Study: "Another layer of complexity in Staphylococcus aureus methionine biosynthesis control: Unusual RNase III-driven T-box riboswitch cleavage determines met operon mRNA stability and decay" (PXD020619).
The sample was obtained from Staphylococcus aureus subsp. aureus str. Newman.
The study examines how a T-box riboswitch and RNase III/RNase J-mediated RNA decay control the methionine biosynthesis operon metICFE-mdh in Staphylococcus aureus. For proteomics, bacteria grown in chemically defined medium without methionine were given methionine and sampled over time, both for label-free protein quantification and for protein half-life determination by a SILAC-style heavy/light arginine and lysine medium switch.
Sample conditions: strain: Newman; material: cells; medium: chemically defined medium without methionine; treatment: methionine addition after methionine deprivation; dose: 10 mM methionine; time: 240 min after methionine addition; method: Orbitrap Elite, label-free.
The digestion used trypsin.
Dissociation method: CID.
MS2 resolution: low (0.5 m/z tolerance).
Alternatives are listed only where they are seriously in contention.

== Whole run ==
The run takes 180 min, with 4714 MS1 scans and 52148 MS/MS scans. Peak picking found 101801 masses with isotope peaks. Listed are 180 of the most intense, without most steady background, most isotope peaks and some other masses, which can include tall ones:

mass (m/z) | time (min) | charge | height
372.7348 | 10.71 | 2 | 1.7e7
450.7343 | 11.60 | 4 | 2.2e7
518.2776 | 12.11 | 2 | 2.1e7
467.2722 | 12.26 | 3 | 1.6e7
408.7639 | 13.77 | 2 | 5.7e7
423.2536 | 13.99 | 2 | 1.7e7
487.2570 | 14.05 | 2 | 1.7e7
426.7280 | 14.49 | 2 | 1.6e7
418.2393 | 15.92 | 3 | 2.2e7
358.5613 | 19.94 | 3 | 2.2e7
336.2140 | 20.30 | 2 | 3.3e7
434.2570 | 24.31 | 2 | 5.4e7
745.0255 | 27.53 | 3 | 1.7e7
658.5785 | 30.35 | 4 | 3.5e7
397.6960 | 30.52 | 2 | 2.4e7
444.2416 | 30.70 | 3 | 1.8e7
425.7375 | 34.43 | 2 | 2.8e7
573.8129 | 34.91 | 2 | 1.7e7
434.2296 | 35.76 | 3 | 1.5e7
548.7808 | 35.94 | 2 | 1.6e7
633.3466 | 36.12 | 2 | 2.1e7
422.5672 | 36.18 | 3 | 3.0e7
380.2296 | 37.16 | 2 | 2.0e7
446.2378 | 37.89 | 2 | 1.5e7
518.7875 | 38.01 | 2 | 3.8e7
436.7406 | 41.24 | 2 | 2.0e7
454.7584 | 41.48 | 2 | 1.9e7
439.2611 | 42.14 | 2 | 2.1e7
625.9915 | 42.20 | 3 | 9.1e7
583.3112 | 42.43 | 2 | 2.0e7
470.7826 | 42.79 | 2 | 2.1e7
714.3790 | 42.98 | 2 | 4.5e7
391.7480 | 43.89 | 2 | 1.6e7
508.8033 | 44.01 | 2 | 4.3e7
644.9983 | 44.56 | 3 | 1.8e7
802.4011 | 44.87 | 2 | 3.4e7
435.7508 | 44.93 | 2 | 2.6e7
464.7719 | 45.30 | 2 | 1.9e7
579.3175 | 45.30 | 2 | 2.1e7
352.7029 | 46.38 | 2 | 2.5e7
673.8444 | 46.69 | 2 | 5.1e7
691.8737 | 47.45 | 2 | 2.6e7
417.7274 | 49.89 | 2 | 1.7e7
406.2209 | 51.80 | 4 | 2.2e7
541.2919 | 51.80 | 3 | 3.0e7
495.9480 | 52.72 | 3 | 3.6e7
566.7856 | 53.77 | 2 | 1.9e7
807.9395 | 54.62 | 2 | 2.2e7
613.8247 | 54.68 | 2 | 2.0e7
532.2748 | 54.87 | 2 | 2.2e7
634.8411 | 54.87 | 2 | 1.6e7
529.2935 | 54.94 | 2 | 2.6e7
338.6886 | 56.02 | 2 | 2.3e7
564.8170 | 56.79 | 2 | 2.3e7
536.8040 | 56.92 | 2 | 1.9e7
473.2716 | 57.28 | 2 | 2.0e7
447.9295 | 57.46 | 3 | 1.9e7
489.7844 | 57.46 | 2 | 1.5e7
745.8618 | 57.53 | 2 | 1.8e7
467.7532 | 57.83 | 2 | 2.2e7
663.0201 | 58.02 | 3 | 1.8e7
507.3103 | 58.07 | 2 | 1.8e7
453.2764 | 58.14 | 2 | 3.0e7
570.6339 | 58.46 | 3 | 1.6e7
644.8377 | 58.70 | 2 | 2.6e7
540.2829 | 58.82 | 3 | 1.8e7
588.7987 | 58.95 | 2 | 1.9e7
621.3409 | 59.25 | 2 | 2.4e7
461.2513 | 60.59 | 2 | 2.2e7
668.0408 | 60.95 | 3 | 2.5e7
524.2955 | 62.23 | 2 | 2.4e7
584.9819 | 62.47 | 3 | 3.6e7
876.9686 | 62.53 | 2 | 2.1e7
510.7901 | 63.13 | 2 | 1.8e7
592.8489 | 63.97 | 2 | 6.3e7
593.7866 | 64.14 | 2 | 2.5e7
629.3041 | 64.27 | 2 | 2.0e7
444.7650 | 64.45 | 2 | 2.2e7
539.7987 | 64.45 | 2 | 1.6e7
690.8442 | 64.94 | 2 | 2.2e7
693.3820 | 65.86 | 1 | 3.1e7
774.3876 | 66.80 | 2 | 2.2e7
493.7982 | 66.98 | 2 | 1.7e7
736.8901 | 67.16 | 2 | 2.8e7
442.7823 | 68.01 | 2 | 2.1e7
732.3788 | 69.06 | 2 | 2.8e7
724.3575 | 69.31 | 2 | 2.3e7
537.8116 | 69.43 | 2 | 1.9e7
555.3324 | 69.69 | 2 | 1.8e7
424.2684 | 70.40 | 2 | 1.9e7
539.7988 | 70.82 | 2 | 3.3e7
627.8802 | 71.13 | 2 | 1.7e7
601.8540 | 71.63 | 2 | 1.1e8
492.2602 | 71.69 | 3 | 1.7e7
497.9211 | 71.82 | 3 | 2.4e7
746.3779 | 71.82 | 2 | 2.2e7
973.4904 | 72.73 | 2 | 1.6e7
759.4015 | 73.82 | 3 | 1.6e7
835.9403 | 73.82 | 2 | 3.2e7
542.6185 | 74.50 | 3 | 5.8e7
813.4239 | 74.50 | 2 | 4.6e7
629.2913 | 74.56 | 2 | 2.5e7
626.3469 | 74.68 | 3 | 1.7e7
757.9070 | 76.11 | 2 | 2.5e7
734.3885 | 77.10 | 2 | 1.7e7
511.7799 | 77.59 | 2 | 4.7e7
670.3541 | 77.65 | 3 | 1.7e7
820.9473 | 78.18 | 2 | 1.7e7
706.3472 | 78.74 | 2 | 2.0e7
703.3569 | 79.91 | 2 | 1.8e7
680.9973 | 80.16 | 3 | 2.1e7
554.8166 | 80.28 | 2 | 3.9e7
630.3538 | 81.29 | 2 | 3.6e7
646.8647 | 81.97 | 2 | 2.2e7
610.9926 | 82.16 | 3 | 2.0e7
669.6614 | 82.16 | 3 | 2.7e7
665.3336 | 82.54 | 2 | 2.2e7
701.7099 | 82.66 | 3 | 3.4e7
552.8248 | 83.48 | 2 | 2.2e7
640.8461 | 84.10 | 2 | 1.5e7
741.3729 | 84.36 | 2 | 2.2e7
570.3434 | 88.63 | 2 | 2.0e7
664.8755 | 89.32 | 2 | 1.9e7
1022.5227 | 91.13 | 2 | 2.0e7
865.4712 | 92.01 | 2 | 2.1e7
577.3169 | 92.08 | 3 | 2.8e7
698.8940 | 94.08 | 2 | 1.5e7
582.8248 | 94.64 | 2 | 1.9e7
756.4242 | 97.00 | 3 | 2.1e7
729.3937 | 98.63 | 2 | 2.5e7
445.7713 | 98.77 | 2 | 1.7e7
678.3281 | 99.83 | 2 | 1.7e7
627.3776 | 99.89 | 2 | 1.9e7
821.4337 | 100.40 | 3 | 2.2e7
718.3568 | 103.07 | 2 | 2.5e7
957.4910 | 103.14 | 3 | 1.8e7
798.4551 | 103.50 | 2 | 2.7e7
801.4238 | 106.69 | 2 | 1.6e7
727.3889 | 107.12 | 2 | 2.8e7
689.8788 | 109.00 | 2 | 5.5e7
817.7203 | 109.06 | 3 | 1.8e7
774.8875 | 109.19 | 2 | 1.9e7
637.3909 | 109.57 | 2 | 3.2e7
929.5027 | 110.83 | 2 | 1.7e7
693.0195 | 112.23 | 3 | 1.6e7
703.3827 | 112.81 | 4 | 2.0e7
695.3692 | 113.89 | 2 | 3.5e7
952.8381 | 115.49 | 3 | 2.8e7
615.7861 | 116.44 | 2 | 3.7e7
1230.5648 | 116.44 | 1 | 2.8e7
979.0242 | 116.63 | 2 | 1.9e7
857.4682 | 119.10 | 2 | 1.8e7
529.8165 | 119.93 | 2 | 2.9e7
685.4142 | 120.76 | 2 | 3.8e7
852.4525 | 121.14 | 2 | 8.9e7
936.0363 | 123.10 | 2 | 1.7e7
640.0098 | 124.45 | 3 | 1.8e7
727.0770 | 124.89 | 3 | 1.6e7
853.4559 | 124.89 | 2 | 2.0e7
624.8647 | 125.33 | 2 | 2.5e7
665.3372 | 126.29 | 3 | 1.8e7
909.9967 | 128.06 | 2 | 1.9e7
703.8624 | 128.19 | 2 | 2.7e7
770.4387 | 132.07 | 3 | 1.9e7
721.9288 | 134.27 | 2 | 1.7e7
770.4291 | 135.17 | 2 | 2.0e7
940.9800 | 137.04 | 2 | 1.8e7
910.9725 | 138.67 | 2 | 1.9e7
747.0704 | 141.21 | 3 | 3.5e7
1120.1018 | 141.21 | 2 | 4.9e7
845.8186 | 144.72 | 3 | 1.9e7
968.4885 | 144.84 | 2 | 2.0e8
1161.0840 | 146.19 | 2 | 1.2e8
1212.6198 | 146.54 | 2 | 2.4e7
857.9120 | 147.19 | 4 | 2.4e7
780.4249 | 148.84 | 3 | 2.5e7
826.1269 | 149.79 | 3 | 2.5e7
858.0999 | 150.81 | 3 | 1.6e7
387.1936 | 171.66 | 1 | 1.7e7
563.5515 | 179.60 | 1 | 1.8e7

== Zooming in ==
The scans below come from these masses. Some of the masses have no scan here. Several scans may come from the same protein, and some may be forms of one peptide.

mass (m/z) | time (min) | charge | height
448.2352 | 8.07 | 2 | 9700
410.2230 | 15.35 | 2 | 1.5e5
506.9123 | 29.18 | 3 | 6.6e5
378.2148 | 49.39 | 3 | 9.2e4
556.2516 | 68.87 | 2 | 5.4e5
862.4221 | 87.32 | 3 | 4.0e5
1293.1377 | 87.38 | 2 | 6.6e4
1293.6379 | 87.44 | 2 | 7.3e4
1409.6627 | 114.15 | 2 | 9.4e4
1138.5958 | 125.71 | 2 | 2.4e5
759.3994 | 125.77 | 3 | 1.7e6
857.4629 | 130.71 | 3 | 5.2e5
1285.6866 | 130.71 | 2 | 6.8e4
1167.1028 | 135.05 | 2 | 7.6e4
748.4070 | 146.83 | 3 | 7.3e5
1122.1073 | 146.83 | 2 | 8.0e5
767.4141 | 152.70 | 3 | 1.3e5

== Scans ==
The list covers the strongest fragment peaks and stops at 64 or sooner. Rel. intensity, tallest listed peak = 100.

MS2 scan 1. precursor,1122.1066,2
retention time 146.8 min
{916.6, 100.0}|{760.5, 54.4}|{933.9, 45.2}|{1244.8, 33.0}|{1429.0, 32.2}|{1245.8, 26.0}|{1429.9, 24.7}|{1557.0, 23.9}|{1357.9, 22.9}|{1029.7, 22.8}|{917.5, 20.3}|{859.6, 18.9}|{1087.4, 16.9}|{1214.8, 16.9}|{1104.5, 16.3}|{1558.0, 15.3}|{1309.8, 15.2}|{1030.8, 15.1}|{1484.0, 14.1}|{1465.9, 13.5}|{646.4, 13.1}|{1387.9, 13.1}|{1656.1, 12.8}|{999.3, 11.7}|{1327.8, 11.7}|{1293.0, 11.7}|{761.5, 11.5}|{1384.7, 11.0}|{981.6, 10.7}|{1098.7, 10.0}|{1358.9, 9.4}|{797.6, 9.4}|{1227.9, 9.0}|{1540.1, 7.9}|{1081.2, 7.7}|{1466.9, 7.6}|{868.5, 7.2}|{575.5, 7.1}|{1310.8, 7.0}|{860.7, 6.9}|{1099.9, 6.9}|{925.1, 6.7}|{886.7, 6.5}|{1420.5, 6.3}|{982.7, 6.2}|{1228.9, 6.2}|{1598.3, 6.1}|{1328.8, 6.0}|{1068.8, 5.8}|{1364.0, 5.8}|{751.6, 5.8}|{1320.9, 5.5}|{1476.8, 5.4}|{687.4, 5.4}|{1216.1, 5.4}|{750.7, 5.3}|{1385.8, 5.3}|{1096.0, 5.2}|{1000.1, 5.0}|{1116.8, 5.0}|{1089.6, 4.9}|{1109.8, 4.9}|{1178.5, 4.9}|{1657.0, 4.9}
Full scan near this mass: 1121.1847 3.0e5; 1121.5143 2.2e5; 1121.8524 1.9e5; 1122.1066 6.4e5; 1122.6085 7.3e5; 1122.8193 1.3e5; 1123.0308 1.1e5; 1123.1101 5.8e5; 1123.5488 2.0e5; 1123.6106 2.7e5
Fragment assignments: 575.5 is y5, 646.4 is y6, 687.4 is b6, 760.5 is y7, 761.5 is y7 isotope, 797.6 is b7-H2O, 859.6 is y8, 860.7 is y8 isotope, 868.5 is b8-H2O, 886.7 is b8, 916.6 is y9, 917.5 is y9 isotope, 933.9 is y18 2+, 981.6 is b9-H2O, 1029.7 is y10, 1030.8 is y10 isotope, 1098.7 is y11-H2O, 1099.9 is y11-H2O isotope, 1109.8 is b10-H2O, 1116.8 is y11, 1214.8 is b11, 1227.9 is y12-NH3, 1228.9 is y12-NH3 isotope, 1244.8 is y12, 1245.8 is y12 isotope, 1309.8 is b12-H2O, 1327.8 is b12, 1328.8 is b12 isotope, 1357.9 is y13, 1358.9 is y13 isotope, 1429.0 is y14, 1429.9 is y14 isotope, 1465.9 is b14-H2O, 1484.0 is b14, 1557.0 is y15, 1558.0 is y15 isotope, 1656.1 is y16, 1657.0 is y16 isotope
Candidate: FTEPIVQALQSLGVNAELTGR - almost certain, 99%
Source protein: Lipoate--protein ligase 1 (SAV1028, A0A0H3JR16)

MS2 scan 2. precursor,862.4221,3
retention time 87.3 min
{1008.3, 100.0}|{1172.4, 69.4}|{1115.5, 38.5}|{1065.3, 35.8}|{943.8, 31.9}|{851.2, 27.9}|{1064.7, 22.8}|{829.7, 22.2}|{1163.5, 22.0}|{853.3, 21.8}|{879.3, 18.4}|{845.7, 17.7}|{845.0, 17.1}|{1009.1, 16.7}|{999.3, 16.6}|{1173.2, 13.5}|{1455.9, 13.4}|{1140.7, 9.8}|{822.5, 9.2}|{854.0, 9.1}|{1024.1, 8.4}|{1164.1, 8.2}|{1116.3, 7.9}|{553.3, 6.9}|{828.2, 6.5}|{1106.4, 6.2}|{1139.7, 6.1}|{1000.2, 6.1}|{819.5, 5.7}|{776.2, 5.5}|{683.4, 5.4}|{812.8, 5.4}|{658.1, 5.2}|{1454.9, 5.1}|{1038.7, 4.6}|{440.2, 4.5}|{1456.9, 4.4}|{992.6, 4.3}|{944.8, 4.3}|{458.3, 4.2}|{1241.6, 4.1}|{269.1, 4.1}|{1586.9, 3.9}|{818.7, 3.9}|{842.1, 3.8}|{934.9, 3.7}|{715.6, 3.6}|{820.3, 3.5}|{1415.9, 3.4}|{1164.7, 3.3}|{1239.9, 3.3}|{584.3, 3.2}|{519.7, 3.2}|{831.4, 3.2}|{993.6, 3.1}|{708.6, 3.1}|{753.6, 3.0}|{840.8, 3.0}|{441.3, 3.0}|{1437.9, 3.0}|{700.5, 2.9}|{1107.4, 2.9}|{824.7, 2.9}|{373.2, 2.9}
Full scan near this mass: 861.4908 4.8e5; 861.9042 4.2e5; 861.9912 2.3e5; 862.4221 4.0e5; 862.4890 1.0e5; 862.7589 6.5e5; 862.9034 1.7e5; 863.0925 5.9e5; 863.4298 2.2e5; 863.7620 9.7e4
Fragment assignments: 373.2 is y3, 440.2 is b4-H2O, 458.3 is b4, 584.3 is y5-NH3, 658.1 is y11 2+, 715.6 is y6, 829.7 is y14 2+, 879.3 is y15 2+, 943.8 is y16 2+, 999.3 is y17-H2O 2+ or y17-NH3 2+, 1008.3 is y17 2+, 1038.7 is y9, 1064.7 is y18 2+, 1115.5 is y19 2+, 1163.5 is y20-NH3 2+ or y20-H2O 2+, 1172.4 is y20 2+
Candidate: NQNTIEEVNQTYIDAHNIDVVR - almost certain, 99%
Source protein: Lipoate--protein ligase 1 (SAV1028, A0A0H3JR16)

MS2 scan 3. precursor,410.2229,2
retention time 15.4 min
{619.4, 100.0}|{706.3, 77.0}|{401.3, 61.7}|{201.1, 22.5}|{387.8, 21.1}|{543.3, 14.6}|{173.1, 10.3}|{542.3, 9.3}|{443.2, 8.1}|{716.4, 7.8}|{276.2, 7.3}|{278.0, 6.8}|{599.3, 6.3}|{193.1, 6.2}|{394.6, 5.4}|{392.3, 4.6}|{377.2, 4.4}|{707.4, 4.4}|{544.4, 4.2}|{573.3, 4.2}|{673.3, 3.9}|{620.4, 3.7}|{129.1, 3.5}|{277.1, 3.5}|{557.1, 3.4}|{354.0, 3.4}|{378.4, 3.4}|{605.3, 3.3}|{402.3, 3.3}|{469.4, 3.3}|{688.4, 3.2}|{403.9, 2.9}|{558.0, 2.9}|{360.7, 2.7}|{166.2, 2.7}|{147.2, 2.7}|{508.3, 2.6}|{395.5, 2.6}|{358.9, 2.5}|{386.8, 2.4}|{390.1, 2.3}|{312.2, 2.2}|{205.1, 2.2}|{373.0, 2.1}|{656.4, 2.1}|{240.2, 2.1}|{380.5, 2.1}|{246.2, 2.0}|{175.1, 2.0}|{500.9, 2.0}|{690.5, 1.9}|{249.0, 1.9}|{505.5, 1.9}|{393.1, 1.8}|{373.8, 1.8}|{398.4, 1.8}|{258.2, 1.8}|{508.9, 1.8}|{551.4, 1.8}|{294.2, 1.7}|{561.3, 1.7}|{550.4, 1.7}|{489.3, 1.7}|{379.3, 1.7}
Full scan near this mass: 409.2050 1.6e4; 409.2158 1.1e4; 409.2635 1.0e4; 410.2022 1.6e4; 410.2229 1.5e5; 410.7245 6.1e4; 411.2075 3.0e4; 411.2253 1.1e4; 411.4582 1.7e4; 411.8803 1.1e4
Fragment assignments: 129.1 is y1-H2O, 147.2 is y1, 173.1 is a2, 201.1 is b2, 240.2 is b3-H2O, 246.2 is y2, 377.2 is y3, 401.3 is prec-H2O 2+, 443.2 is b5, 619.4 is y6, 620.4 is y6 isotope, 673.3 is b7, 688.4 is y7-H2O, 706.3 is y7, 707.4 is y7 isotope
Candidate: ISGNAMVK - highly likely, 90%
Source protein: Lipoate--protein ligase 1 (SAV1028, A0A0H3JR16)

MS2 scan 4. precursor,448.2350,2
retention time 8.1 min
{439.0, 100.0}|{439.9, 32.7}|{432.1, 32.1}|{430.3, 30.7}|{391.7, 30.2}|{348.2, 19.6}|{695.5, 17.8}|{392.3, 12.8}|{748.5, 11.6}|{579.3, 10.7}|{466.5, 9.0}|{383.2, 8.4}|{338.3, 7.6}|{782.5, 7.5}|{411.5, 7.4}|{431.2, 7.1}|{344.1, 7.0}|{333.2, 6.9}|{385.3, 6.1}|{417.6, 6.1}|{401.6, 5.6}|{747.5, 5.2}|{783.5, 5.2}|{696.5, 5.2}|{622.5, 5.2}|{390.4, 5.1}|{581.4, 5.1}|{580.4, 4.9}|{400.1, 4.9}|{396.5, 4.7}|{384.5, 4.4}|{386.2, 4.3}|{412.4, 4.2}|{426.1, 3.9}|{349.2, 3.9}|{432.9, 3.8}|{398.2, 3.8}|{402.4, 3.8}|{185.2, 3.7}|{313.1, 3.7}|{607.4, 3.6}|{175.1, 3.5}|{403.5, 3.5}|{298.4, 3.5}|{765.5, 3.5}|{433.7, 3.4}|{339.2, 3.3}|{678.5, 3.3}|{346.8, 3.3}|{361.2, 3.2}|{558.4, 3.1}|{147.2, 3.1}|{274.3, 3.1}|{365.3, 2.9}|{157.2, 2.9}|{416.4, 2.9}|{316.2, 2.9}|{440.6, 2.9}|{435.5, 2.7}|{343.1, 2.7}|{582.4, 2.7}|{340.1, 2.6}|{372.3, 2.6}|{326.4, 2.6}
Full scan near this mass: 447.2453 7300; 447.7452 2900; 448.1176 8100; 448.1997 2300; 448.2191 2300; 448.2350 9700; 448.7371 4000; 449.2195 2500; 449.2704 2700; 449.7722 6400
Fragment assignments: 157.2 is y1-H2O, 175.1 is y1, 338.3 is y2, 348.2 is y5 2+, 391.7 is y6 2+, 430.3 is b4, 431.2 is b4 isotope, 439.0 is prec-H2O 2+, 466.5 is y3, 558.4 is b5, 581.4 is y4, 695.5 is y5, 696.5 is y5 isotope, 782.5 is y6
Candidate: LSNDKYR - almost certain, 99%
Source protein: Lipoate--protein ligase 1 (SAV1028, A0A0H3JR16)

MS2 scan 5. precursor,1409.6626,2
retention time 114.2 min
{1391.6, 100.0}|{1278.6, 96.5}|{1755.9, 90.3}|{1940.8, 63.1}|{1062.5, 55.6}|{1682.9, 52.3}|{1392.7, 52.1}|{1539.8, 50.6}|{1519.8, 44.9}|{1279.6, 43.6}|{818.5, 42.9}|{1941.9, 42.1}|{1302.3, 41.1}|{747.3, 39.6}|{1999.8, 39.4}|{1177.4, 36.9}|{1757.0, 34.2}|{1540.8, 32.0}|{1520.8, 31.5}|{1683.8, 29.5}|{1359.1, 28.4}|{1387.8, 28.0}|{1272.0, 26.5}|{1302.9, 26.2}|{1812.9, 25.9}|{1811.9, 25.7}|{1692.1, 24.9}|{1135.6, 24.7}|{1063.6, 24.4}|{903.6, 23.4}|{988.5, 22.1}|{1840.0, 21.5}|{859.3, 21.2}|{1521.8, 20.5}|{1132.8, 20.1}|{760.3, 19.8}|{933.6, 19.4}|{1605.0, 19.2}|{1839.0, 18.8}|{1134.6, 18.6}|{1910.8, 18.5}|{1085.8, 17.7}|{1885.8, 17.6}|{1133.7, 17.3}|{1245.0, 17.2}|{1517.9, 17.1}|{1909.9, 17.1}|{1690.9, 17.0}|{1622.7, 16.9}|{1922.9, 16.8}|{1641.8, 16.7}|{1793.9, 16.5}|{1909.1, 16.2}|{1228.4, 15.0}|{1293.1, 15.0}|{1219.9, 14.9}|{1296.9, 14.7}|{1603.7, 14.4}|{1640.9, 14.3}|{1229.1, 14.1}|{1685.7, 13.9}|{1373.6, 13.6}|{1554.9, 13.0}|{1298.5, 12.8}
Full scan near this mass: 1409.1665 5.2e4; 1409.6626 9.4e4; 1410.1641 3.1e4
Fragment assignments: 760.3 is b7-H2O or y12 2+, 818.5 is y6, 859.3 is b8-H2O, 933.6 is y7, 988.5 is b9-H2O, 1062.5 is y8, 1063.6 is y8 isotope, 1135.6 is b10, 1177.4 is y9, 1278.6 is y10, 1279.6 is y10 isotope, 1298.5 is b11, 1302.3 is y21 2+, 1373.6 is y11-H2O, 1391.6 is y11, 1392.7 is y11 isotope, 1519.8 is y12, 1520.8 is y12 isotope, 1539.8 is b13, 1540.8 is b13 isotope, 1622.7 is b14-H2O, 1640.9 is b14, 1641.8 is b14 isotope, 1682.9 is y13, 1683.8 is y13 isotope, 1755.9 is b15, 1757.0 is b15 isotope, 1793.9 is y14-H2O, 1811.9 is y14, 1812.9 is y14 isotope, 1922.9 is y15-H2O, 1940.8 is y15, 1941.9 is y15 isotope, 1999.8 is b17
Candidate: TIFGETEVEEYKLTDEDWENIEK selected as M+1 - almost certain, 99%
Source protein: Lipoate--protein ligase 1 (SAV1028, A0A0H3JR16)

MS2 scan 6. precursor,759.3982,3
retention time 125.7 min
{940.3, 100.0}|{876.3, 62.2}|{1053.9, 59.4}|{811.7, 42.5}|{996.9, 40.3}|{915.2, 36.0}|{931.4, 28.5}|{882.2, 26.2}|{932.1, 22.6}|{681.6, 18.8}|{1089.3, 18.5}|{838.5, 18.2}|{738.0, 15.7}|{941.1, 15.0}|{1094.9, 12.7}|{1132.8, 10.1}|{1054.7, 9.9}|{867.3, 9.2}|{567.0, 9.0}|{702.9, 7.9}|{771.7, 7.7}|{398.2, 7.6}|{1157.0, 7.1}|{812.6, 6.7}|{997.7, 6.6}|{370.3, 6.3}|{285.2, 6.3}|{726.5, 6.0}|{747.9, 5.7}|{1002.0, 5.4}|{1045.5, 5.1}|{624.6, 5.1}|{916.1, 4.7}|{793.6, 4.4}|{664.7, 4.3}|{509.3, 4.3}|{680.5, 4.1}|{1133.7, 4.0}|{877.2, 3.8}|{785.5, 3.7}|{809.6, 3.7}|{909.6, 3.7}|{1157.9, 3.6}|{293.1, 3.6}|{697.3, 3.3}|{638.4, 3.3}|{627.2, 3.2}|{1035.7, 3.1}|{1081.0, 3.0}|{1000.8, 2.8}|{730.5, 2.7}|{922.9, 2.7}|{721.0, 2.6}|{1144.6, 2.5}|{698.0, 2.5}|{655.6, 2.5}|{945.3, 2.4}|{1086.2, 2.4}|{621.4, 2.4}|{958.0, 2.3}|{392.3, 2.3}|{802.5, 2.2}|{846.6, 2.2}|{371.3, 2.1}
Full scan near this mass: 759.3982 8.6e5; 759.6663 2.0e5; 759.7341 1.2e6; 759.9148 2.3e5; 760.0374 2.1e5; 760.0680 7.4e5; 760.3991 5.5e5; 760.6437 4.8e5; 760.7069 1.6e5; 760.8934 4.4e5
Fragment assignments: 285.2 is b3, 398.2 is b4, 567.0 is y9 2+, 681.6 is y11 2+, 738.0 is y12 2+, 811.7 is y13 2+, 867.3 is y14-H2O 2+ or y14-NH3 2+, 876.3 is y14 2+, 915.2 is b8, 916.1 is b8 isotope, 931.4 is y15-H2O 2+ or y15-NH3 2+, 940.3 is y15 2+, 996.9 is y16 2+, 1035.7 is y8, 1053.9 is y17 2+, 1089.3 is y18 2+, 1132.8 is y9, 1133.7 is y9 isotope, 1144.6 is b10
Candidate: VANIQEFLNDPLEIEEFKK - almost certain, 99%
Source protein: Lipoate--protein ligase 1 (SAV1028, A0A0H3JR16)

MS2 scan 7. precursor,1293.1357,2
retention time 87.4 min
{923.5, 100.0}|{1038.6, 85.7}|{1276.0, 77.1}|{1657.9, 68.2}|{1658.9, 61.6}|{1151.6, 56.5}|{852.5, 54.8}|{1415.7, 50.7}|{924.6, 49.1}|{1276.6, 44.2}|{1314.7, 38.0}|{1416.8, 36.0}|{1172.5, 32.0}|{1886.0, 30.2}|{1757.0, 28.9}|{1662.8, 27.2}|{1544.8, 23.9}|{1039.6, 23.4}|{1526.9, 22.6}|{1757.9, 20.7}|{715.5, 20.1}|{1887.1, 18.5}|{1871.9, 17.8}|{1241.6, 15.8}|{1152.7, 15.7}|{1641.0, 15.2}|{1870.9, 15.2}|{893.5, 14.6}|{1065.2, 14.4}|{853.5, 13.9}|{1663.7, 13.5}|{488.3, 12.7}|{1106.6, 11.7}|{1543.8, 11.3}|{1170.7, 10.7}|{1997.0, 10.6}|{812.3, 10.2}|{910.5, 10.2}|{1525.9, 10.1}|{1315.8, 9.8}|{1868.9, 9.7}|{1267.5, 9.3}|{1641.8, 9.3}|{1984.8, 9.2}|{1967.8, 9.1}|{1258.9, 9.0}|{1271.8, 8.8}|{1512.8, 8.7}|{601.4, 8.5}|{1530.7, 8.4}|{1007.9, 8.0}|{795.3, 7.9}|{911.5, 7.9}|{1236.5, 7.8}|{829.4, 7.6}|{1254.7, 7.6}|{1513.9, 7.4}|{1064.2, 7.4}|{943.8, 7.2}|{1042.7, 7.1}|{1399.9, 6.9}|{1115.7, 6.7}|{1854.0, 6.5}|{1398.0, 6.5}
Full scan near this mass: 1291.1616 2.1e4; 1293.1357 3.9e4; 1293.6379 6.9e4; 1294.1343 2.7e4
Same neutral mass as scan 2, in a different charge state and at about the same time. Shared peaks include that scan's y6, y9, y16 2+, y17 2+ and y20 2+.
Fragment assignments: 488.3 is y4, 601.4 is y5, 715.5 is y6, 812.3 is b7-NH3, 829.4 is b7, 852.5 is y7, 853.5 is y7 isotope, 910.5 is b8-H2O, 923.5 is y8, 924.6 is y8 isotope, 943.8 is y16 2+, 1007.9 is y17 2+, 1038.6 is y9, 1039.6 is y9 isotope, 1151.6 is y10, 1152.7 is y10 isotope, 1170.7 is b10, 1172.5 is y20 2+, 1236.5 is y21 2+, 1254.7 is b11-NH3, 1314.7 is y11, 1315.8 is y11 isotope, 1415.7 is y12, 1416.8 is y12 isotope, 1525.9 is y13-H2O, 1530.7 is b13-NH3, 1543.8 is y13, 1657.9 is y14, 1658.9 is y14 isotope, 1662.8 is b14, 1663.7 is b14 isotope, 1757.0 is y15, 1757.9 is y15 isotope, 1854.0 is b16-NH3, 1868.9 is y16-NH3, 1870.9 is b16, 1871.9 is b16 isotope, 1886.0 is y16, 1887.1 is y16 isotope, 1967.8 is b17-NH3, 1984.8 is b17, 1997.0 is y17-H2O
Candidate: NQNTIEEVNQTYIDAHNIDVVR - almost certain, 99%
Source protein: Lipoate--protein ligase 1 (SAV1028, A0A0H3JR16)

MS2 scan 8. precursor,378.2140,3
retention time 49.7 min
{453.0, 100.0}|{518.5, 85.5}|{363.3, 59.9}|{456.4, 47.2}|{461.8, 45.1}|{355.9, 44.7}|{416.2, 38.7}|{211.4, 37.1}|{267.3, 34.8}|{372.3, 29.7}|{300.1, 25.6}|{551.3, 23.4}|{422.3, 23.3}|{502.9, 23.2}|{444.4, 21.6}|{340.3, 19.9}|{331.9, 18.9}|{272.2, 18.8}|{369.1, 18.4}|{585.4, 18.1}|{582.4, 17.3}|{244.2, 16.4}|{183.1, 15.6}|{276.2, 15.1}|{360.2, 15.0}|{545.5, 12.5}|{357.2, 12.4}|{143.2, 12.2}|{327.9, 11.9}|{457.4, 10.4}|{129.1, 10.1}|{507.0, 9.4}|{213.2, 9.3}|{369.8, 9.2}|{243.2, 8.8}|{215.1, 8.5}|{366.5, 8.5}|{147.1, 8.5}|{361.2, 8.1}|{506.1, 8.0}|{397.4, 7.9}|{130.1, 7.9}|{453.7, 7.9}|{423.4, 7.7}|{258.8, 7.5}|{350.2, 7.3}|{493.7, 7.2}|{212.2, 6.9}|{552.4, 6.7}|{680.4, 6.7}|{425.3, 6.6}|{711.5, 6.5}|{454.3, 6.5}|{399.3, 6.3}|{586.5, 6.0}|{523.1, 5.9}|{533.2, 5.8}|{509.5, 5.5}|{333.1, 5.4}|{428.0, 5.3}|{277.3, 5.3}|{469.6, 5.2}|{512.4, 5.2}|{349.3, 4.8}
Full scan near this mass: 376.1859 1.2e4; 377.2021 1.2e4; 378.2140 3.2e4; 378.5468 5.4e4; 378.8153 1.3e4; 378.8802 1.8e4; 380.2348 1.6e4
Fragment assignments: 147.1 is y1, 183.1 is a2, 276.2 is y4 2+, 331.9 is y5-H2O 2+, 340.3 is b3, 372.3 is prec-H2O 3+, 397.4 is y6 2+, 422.3 is y3, 423.4 is y3 isotope, 461.8 is y7 2+, 518.5 is y8 2+, 551.3 is y4, 552.4 is y4 isotope, 582.4 is b5, 680.4 is y5, 711.5 is b6
Candidate: PLEIEEFKK - almost certain, 99%
Source protein: Lipoate--protein ligase 1 (SAV1028, A0A0H3JR16)

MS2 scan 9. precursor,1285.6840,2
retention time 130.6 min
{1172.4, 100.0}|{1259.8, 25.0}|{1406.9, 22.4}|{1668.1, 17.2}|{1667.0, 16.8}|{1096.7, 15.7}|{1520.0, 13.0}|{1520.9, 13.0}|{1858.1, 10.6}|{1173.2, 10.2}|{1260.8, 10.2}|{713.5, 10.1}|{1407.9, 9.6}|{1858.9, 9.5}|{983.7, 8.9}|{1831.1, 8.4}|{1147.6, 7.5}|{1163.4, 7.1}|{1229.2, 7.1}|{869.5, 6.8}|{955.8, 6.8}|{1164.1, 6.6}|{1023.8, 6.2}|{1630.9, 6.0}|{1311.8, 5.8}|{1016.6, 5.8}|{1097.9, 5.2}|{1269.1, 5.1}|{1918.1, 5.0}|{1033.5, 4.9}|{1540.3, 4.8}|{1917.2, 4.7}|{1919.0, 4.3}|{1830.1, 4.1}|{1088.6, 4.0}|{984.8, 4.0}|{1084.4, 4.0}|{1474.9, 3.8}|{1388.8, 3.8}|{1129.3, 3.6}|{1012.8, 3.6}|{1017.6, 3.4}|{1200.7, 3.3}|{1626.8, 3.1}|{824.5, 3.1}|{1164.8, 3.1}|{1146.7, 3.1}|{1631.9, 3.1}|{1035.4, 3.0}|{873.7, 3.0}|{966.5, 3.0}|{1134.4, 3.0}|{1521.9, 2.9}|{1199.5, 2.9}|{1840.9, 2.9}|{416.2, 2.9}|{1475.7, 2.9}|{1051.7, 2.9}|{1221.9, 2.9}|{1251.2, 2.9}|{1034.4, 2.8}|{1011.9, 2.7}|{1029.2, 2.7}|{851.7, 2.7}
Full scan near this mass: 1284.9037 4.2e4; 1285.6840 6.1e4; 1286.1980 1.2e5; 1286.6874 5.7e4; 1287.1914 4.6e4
Fragment assignments: 416.2 is y4, 713.5 is y7, 851.7 is y8-H2O, 869.5 is y8, 983.7 is y9, 984.8 is y9 isotope, 1033.5 is b9-H2O, 1051.7 is b9, 1096.7 is y10, 1097.9 is y10 isotope, 1146.7 is b10-H2O, 1147.6 is b10-NH3, 1164.8 is b10, 1172.4 is y20 2+, 1259.8 is y11, 1260.8 is y11 isotope, 1311.8 is b11, 1388.8 is y12-H2O, 1406.9 is y12, 1407.9 is y12 isotope, 1474.9 is b12, 1475.7 is b12 isotope, 1520.0 is y13, 1520.9 is y13 isotope, 1667.0 is y14, 1668.1 is y14 isotope, 1840.9 is b15-NH3, 1858.1 is b15, 1858.9 is b15 isotope, 1917.2 is y16, 1918.1 is y16 isotope
Candidate: NLPAEESYFLFYINRPSIIVGK - almost certain, 99%
Source protein: Lipoate--protein ligase 1 (SAV1028, A0A0H3JR16)

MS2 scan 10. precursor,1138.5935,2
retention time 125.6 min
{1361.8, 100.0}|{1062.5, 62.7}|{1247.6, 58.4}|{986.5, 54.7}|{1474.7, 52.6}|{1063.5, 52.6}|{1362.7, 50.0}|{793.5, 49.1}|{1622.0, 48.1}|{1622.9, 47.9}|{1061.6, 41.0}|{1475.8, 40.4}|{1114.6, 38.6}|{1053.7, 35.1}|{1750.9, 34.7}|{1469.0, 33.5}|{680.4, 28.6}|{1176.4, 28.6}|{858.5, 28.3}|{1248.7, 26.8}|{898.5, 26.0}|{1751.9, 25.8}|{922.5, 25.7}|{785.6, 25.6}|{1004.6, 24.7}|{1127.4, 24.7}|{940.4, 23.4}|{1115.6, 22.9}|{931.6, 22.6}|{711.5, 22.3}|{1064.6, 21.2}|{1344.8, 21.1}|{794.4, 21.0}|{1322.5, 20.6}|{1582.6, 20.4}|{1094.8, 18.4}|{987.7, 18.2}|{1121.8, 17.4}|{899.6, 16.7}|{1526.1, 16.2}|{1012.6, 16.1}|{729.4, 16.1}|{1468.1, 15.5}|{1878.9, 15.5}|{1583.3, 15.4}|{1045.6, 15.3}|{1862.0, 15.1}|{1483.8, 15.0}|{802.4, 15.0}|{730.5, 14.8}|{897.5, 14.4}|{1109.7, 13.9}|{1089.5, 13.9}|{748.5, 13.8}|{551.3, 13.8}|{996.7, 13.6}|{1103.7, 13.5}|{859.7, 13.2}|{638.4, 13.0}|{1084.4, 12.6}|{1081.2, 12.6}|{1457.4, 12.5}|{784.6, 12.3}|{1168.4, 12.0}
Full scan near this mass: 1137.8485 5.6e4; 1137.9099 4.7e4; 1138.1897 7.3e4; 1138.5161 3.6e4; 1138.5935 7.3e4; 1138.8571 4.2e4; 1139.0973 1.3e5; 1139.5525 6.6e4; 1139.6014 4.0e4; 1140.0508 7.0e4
Against scan 8, the neutral mass is about 1143.55 Da heavier. Shared peaks include that scan's y4 and y5. Moved by the same mass: scan 8's b3 to 1483.8 (b13 here).
Fragment assignments: 551.3 is y4, 638.4 is b6-NH3, 680.4 is y5, 784.6 is b7-H2O, 785.6 is b7-NH3, 793.5 is y6, 794.4 is y6 isotope, 802.4 is b7, 897.5 is b8-H2O, 898.5 is b8-NH3, 899.6 is b8-NH3 isotope, 922.5 is y7, 996.7 is y16 2+, 1012.6 is b9-NH3, 1053.7 is y17 2+, 1247.6 is y10, 1248.7 is y10 isotope, 1361.8 is y11, 1362.7 is y11 isotope, 1474.7 is y12, 1475.8 is y12 isotope, 1483.8 is b13, 1622.0 is y13, 1622.9 is y13 isotope, 1750.9 is y14, 1751.9 is y14 isotope, 1878.9 is y15
Candidate: VANIQEFLNDPLEIEEFKK - almost certain, 99%
Source protein: Lipoate--protein ligase 1 (SAV1028, A0A0H3JR16)

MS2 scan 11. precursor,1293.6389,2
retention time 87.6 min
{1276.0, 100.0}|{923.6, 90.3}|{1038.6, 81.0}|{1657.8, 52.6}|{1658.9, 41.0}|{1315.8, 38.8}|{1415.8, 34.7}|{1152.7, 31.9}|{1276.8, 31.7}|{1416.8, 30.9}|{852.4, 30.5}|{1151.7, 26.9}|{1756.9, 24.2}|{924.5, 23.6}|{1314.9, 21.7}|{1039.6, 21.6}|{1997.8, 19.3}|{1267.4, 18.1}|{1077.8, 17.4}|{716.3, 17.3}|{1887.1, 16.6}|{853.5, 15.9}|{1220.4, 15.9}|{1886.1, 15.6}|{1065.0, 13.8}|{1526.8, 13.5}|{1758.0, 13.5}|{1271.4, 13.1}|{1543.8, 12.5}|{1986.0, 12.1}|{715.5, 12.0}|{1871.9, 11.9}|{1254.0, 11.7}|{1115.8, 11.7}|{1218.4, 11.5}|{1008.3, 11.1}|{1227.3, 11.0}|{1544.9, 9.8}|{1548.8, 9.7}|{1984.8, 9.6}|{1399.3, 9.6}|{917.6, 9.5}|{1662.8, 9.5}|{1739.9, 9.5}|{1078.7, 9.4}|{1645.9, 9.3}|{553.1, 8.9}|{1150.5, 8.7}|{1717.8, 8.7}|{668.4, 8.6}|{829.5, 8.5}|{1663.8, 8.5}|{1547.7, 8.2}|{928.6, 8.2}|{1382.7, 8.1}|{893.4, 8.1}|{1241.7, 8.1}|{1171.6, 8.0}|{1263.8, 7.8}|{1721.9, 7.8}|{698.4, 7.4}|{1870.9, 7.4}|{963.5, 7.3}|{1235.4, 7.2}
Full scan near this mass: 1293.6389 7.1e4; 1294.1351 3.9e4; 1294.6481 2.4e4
Fragment assignments: 553.1 is b5-H2O, 698.4 is y6-NH3, 715.5 is y6, 829.5 is b7 or y14 2+, 852.4 is y7, 853.5 is y7 isotope, 923.6 is y8, 924.5 is y8 isotope, 928.6 is b8, 1008.3 is y17 2+, 1038.6 is y9, 1039.6 is y9 isotope, 1151.7 is y10, 1152.7 is b10-H2O, 1227.3 is y21-H2O 2+, 1271.4 is b11, 1314.9 is y11, 1415.8 is y12, 1416.8 is y12 isotope, 1526.8 is y13-NH3, 1543.8 is y13, 1544.9 is y13 isotope, 1547.7 is b13, 1548.8 is b13 isotope, 1645.9 is b14-NH3, 1657.8 is y14, 1658.9 is y14 isotope, 1662.8 is b14, 1663.8 is b14 isotope, 1739.9 is y15-NH3, 1756.9 is y15, 1758.0 is y15 isotope, 1870.9 is b16, 1886.1 is y16, 1887.1 is y16 isotope, 1984.8 is b17
Candidate: NQNTIEEVNQTYIDAHNIDVVR selected as M+1 - almost certain, 98%
Source protein: Lipoate--protein ligase 1 (SAV1028, A0A0H3JR16)

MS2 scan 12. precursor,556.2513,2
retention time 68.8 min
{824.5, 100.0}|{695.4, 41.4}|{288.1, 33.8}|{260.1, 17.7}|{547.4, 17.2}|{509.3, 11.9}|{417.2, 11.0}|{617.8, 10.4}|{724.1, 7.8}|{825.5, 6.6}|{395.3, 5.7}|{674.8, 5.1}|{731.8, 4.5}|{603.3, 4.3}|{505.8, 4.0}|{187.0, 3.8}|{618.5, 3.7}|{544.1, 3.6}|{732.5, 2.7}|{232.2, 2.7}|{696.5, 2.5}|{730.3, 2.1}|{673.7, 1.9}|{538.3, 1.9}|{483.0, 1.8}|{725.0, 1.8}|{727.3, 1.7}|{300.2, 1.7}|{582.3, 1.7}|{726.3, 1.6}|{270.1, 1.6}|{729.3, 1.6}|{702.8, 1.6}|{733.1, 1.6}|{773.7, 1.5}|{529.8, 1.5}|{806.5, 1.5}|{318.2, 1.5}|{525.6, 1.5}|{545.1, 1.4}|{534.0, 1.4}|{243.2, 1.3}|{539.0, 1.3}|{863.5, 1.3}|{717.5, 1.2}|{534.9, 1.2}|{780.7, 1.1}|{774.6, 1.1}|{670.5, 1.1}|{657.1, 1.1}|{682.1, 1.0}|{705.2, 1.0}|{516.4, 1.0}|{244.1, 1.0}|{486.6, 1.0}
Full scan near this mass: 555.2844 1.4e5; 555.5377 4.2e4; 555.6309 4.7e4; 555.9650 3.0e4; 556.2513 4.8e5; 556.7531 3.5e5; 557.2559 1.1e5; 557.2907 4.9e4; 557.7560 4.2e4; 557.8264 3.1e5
Fragment assignments: 232.2 is y2, 260.1 is a2, 288.1 is b2, 395.3 is y3, 417.2 is b3, 505.8 is y7 2+, 509.3 is y4, 547.4 is prec-H2O 2+, 603.3 is b4, 695.4 is y5, 696.5 is y5 isotope, 824.5 is y6, 825.5 is y6 isotope
Candidate: TWEWNYGR - almost certain, 99%
Source protein: a variant or close relative of Lipoate--protein ligase 1 (SAV1028, A0A0H3JR16)

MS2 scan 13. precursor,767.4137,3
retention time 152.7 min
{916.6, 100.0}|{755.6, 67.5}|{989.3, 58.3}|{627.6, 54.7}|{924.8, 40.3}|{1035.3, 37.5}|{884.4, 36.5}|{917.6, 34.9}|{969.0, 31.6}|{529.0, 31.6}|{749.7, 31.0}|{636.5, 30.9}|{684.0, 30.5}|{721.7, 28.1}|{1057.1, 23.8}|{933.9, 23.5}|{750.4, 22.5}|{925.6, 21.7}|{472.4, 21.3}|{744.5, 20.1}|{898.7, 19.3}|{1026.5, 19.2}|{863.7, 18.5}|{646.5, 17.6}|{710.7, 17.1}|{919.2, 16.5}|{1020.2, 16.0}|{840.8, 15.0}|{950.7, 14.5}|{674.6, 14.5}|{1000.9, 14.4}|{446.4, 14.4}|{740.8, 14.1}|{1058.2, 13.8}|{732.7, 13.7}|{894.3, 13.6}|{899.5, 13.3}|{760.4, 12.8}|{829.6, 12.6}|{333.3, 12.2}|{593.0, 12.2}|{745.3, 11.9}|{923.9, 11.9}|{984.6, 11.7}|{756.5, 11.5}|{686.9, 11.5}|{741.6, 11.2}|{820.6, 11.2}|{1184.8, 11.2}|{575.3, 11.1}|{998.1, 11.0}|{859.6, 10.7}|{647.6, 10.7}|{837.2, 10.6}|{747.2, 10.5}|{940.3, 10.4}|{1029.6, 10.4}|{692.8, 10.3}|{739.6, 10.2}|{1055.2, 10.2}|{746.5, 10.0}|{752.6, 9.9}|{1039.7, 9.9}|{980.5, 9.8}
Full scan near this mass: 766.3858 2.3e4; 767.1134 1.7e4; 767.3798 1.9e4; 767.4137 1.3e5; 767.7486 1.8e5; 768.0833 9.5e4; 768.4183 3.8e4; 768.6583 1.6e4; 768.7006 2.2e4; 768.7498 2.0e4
Fragment assignments: 333.3 is y3, 446.4 is y4, 575.3 is y5, 593.0 is b10 2+, 627.6 is b11-H2O 2+, 636.5 is b11 2+, 646.5 is y6, 684.0 is b12-H2O 2+, 721.7 is b13 2+, 744.5 is b6, 745.3 is b6 isotope, 760.4 is y7, 859.6 is y8, 863.7 is b16 2+, 898.7 is y9-H2O, 899.5 is y9-H2O isotope, 916.6 is y9, 917.6 is y9 isotope, 925.6 is b8-H2O, 933.9 is y18 2+, 984.6 is b18 2+, 998.1 is y19 2+, 1029.6 is y10, 1035.3 is b19 2+, 1039.7 is b9-NH3 or y20-H2O 2+, 1184.8 is b10
Candidate: (cam)-FTEPIVQALQSLGVNAELTGR - about even, 45% / FTE(cam)PIVQALQSLGVNAELTGR - less likely, 15%
Same sequence; the site is what is uncertain.
Source protein: Lipoate--protein ligase 1 (SAV1028, A0A0H3JR16), if the peptide is right

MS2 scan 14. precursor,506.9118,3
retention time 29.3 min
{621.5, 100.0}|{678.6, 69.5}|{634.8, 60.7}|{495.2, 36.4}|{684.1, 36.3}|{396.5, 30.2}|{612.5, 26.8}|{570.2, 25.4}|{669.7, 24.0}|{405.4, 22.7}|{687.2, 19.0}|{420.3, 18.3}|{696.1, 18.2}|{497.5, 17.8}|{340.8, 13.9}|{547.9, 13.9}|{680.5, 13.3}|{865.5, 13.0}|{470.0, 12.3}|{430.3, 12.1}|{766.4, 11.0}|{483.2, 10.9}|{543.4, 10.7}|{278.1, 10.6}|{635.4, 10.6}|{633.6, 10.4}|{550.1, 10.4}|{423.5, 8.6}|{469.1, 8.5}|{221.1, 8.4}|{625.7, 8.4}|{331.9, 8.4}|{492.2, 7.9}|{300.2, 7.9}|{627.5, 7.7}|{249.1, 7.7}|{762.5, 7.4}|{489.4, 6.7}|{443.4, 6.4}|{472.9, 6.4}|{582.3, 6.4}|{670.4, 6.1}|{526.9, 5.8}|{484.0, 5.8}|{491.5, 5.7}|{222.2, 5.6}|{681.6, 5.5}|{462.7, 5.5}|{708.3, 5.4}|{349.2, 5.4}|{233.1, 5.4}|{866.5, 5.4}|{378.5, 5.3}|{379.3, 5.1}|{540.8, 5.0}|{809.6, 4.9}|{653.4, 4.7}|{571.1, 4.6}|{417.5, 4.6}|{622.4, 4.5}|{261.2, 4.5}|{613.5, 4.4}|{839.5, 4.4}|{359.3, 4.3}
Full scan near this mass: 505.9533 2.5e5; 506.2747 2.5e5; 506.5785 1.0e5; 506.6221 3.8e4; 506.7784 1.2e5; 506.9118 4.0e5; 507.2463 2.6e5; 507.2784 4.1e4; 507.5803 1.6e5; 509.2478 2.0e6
Fragment assignments: 261.2 is b2-NH3, 278.1 is b2, 331.9 is y5-H2O 2+, 340.8 is y5 2+, 405.4 is y6 2+, 420.3 is b6 2+, 423.5 is y3, 483.2 is y7 2+, 547.9 is y8 2+, 621.5 is y9 2+, 678.6 is y10 2+, 680.5 is y5, 681.6 is y5 isotope, 687.2 is b10 2+, 809.6 is y6, 839.5 is b6
Candidate: YNFEREEKFEK - almost certain, 99%
Source protein: Lipoate--protein ligase 1 (SAV1028, A0A0H3JR16)

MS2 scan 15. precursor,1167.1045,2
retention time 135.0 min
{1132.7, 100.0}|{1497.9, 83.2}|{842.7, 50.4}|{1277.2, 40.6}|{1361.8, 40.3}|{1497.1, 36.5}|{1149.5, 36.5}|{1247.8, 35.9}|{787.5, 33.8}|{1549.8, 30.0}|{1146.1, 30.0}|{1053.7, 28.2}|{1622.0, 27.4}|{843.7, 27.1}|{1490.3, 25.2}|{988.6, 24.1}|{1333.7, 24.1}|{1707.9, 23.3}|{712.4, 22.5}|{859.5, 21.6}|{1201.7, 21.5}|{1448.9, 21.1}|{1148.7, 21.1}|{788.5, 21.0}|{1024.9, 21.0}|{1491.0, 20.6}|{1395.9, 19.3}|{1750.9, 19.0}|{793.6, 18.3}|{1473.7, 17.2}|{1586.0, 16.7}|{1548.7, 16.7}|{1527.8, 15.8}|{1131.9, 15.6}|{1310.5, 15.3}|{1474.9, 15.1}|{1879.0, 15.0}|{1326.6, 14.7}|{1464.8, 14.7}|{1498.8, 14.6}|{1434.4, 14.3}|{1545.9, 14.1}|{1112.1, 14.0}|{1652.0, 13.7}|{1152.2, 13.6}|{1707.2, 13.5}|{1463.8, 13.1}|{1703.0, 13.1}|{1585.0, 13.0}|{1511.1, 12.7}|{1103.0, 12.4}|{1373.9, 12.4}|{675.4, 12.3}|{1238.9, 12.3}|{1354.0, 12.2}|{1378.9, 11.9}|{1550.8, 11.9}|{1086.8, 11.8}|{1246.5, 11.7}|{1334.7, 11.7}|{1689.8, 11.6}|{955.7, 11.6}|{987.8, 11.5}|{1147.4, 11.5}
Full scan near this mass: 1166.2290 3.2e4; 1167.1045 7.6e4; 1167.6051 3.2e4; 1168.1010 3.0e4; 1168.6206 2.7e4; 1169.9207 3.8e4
Fragment assignments: 712.4 is b6, 793.6 is y6, 859.5 is b7, 955.7 is b8-NH3, 1053.7 is y17 2+, 1086.8 is b9, 1132.7 is y9, 1201.7 is b10, 1247.8 is y10, 1361.8 is y11, 1622.0 is y13, 1750.9 is y14, 1879.0 is y15
Candidate: (cam)-VANIQEFLNDPLEIEEFKK - about even, 45%
Source protein: Lipoate--protein ligase 1 (SAV1028, A0A0H3JR16), if the peptide is right

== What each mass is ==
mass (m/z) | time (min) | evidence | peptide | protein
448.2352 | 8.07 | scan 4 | LSNDKYR | SAV1028
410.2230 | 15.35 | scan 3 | ISGNAMVK | SAV1028
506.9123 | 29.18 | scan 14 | YNFEREEKFEK | SAV1028
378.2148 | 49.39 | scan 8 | PLEIEEFKK | SAV1028
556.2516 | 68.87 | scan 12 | TWEWNYGR | a variant or close relative of SAV1028
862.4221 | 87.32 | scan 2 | NQNTIEEVNQTYIDAHNIDVVR | SAV1028
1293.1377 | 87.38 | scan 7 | NQNTIEEVNQTYIDAHNIDVVR | SAV1028
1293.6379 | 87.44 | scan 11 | NQNTIEEVNQTYIDAHNIDVVR selected as M+1 | SAV1028
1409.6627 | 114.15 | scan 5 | TIFGETEVEEYKLTDEDWENIEK selected as M+1 | SAV1028
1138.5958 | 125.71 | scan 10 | VANIQEFLNDPLEIEEFKK | SAV1028
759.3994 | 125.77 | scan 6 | VANIQEFLNDPLEIEEFKK | SAV1028
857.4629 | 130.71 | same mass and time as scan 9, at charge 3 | NLPAEESYFLFYINRPSIIVGK | SAV1028
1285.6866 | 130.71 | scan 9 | NLPAEESYFLFYINRPSIIVGK | SAV1028
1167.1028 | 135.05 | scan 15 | (cam)-VANIQEFLNDPLEIEEFKK (only a guess) | SAV1028, if the peptide is right
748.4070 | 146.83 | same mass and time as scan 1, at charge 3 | FTEPIVQALQSLGVNAELTGR | SAV1028
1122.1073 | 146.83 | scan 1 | FTEPIVQALQSLGVNAELTGR | SAV1028
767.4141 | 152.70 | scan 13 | (cam)-FTEPIVQALQSLGVNAELTGR (only a guess) | SAV1028, if the peptide is right

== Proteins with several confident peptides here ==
- Scans 1, 2, 3, 4, 5, 6, 7, 8, 9, 10, 11, 12 and 14: 10 peptides of Lipoate--protein ligase 1 (SAV1028, A0A0H3JR16) or of its close relatives. Scans 13 and 15 may belong here too.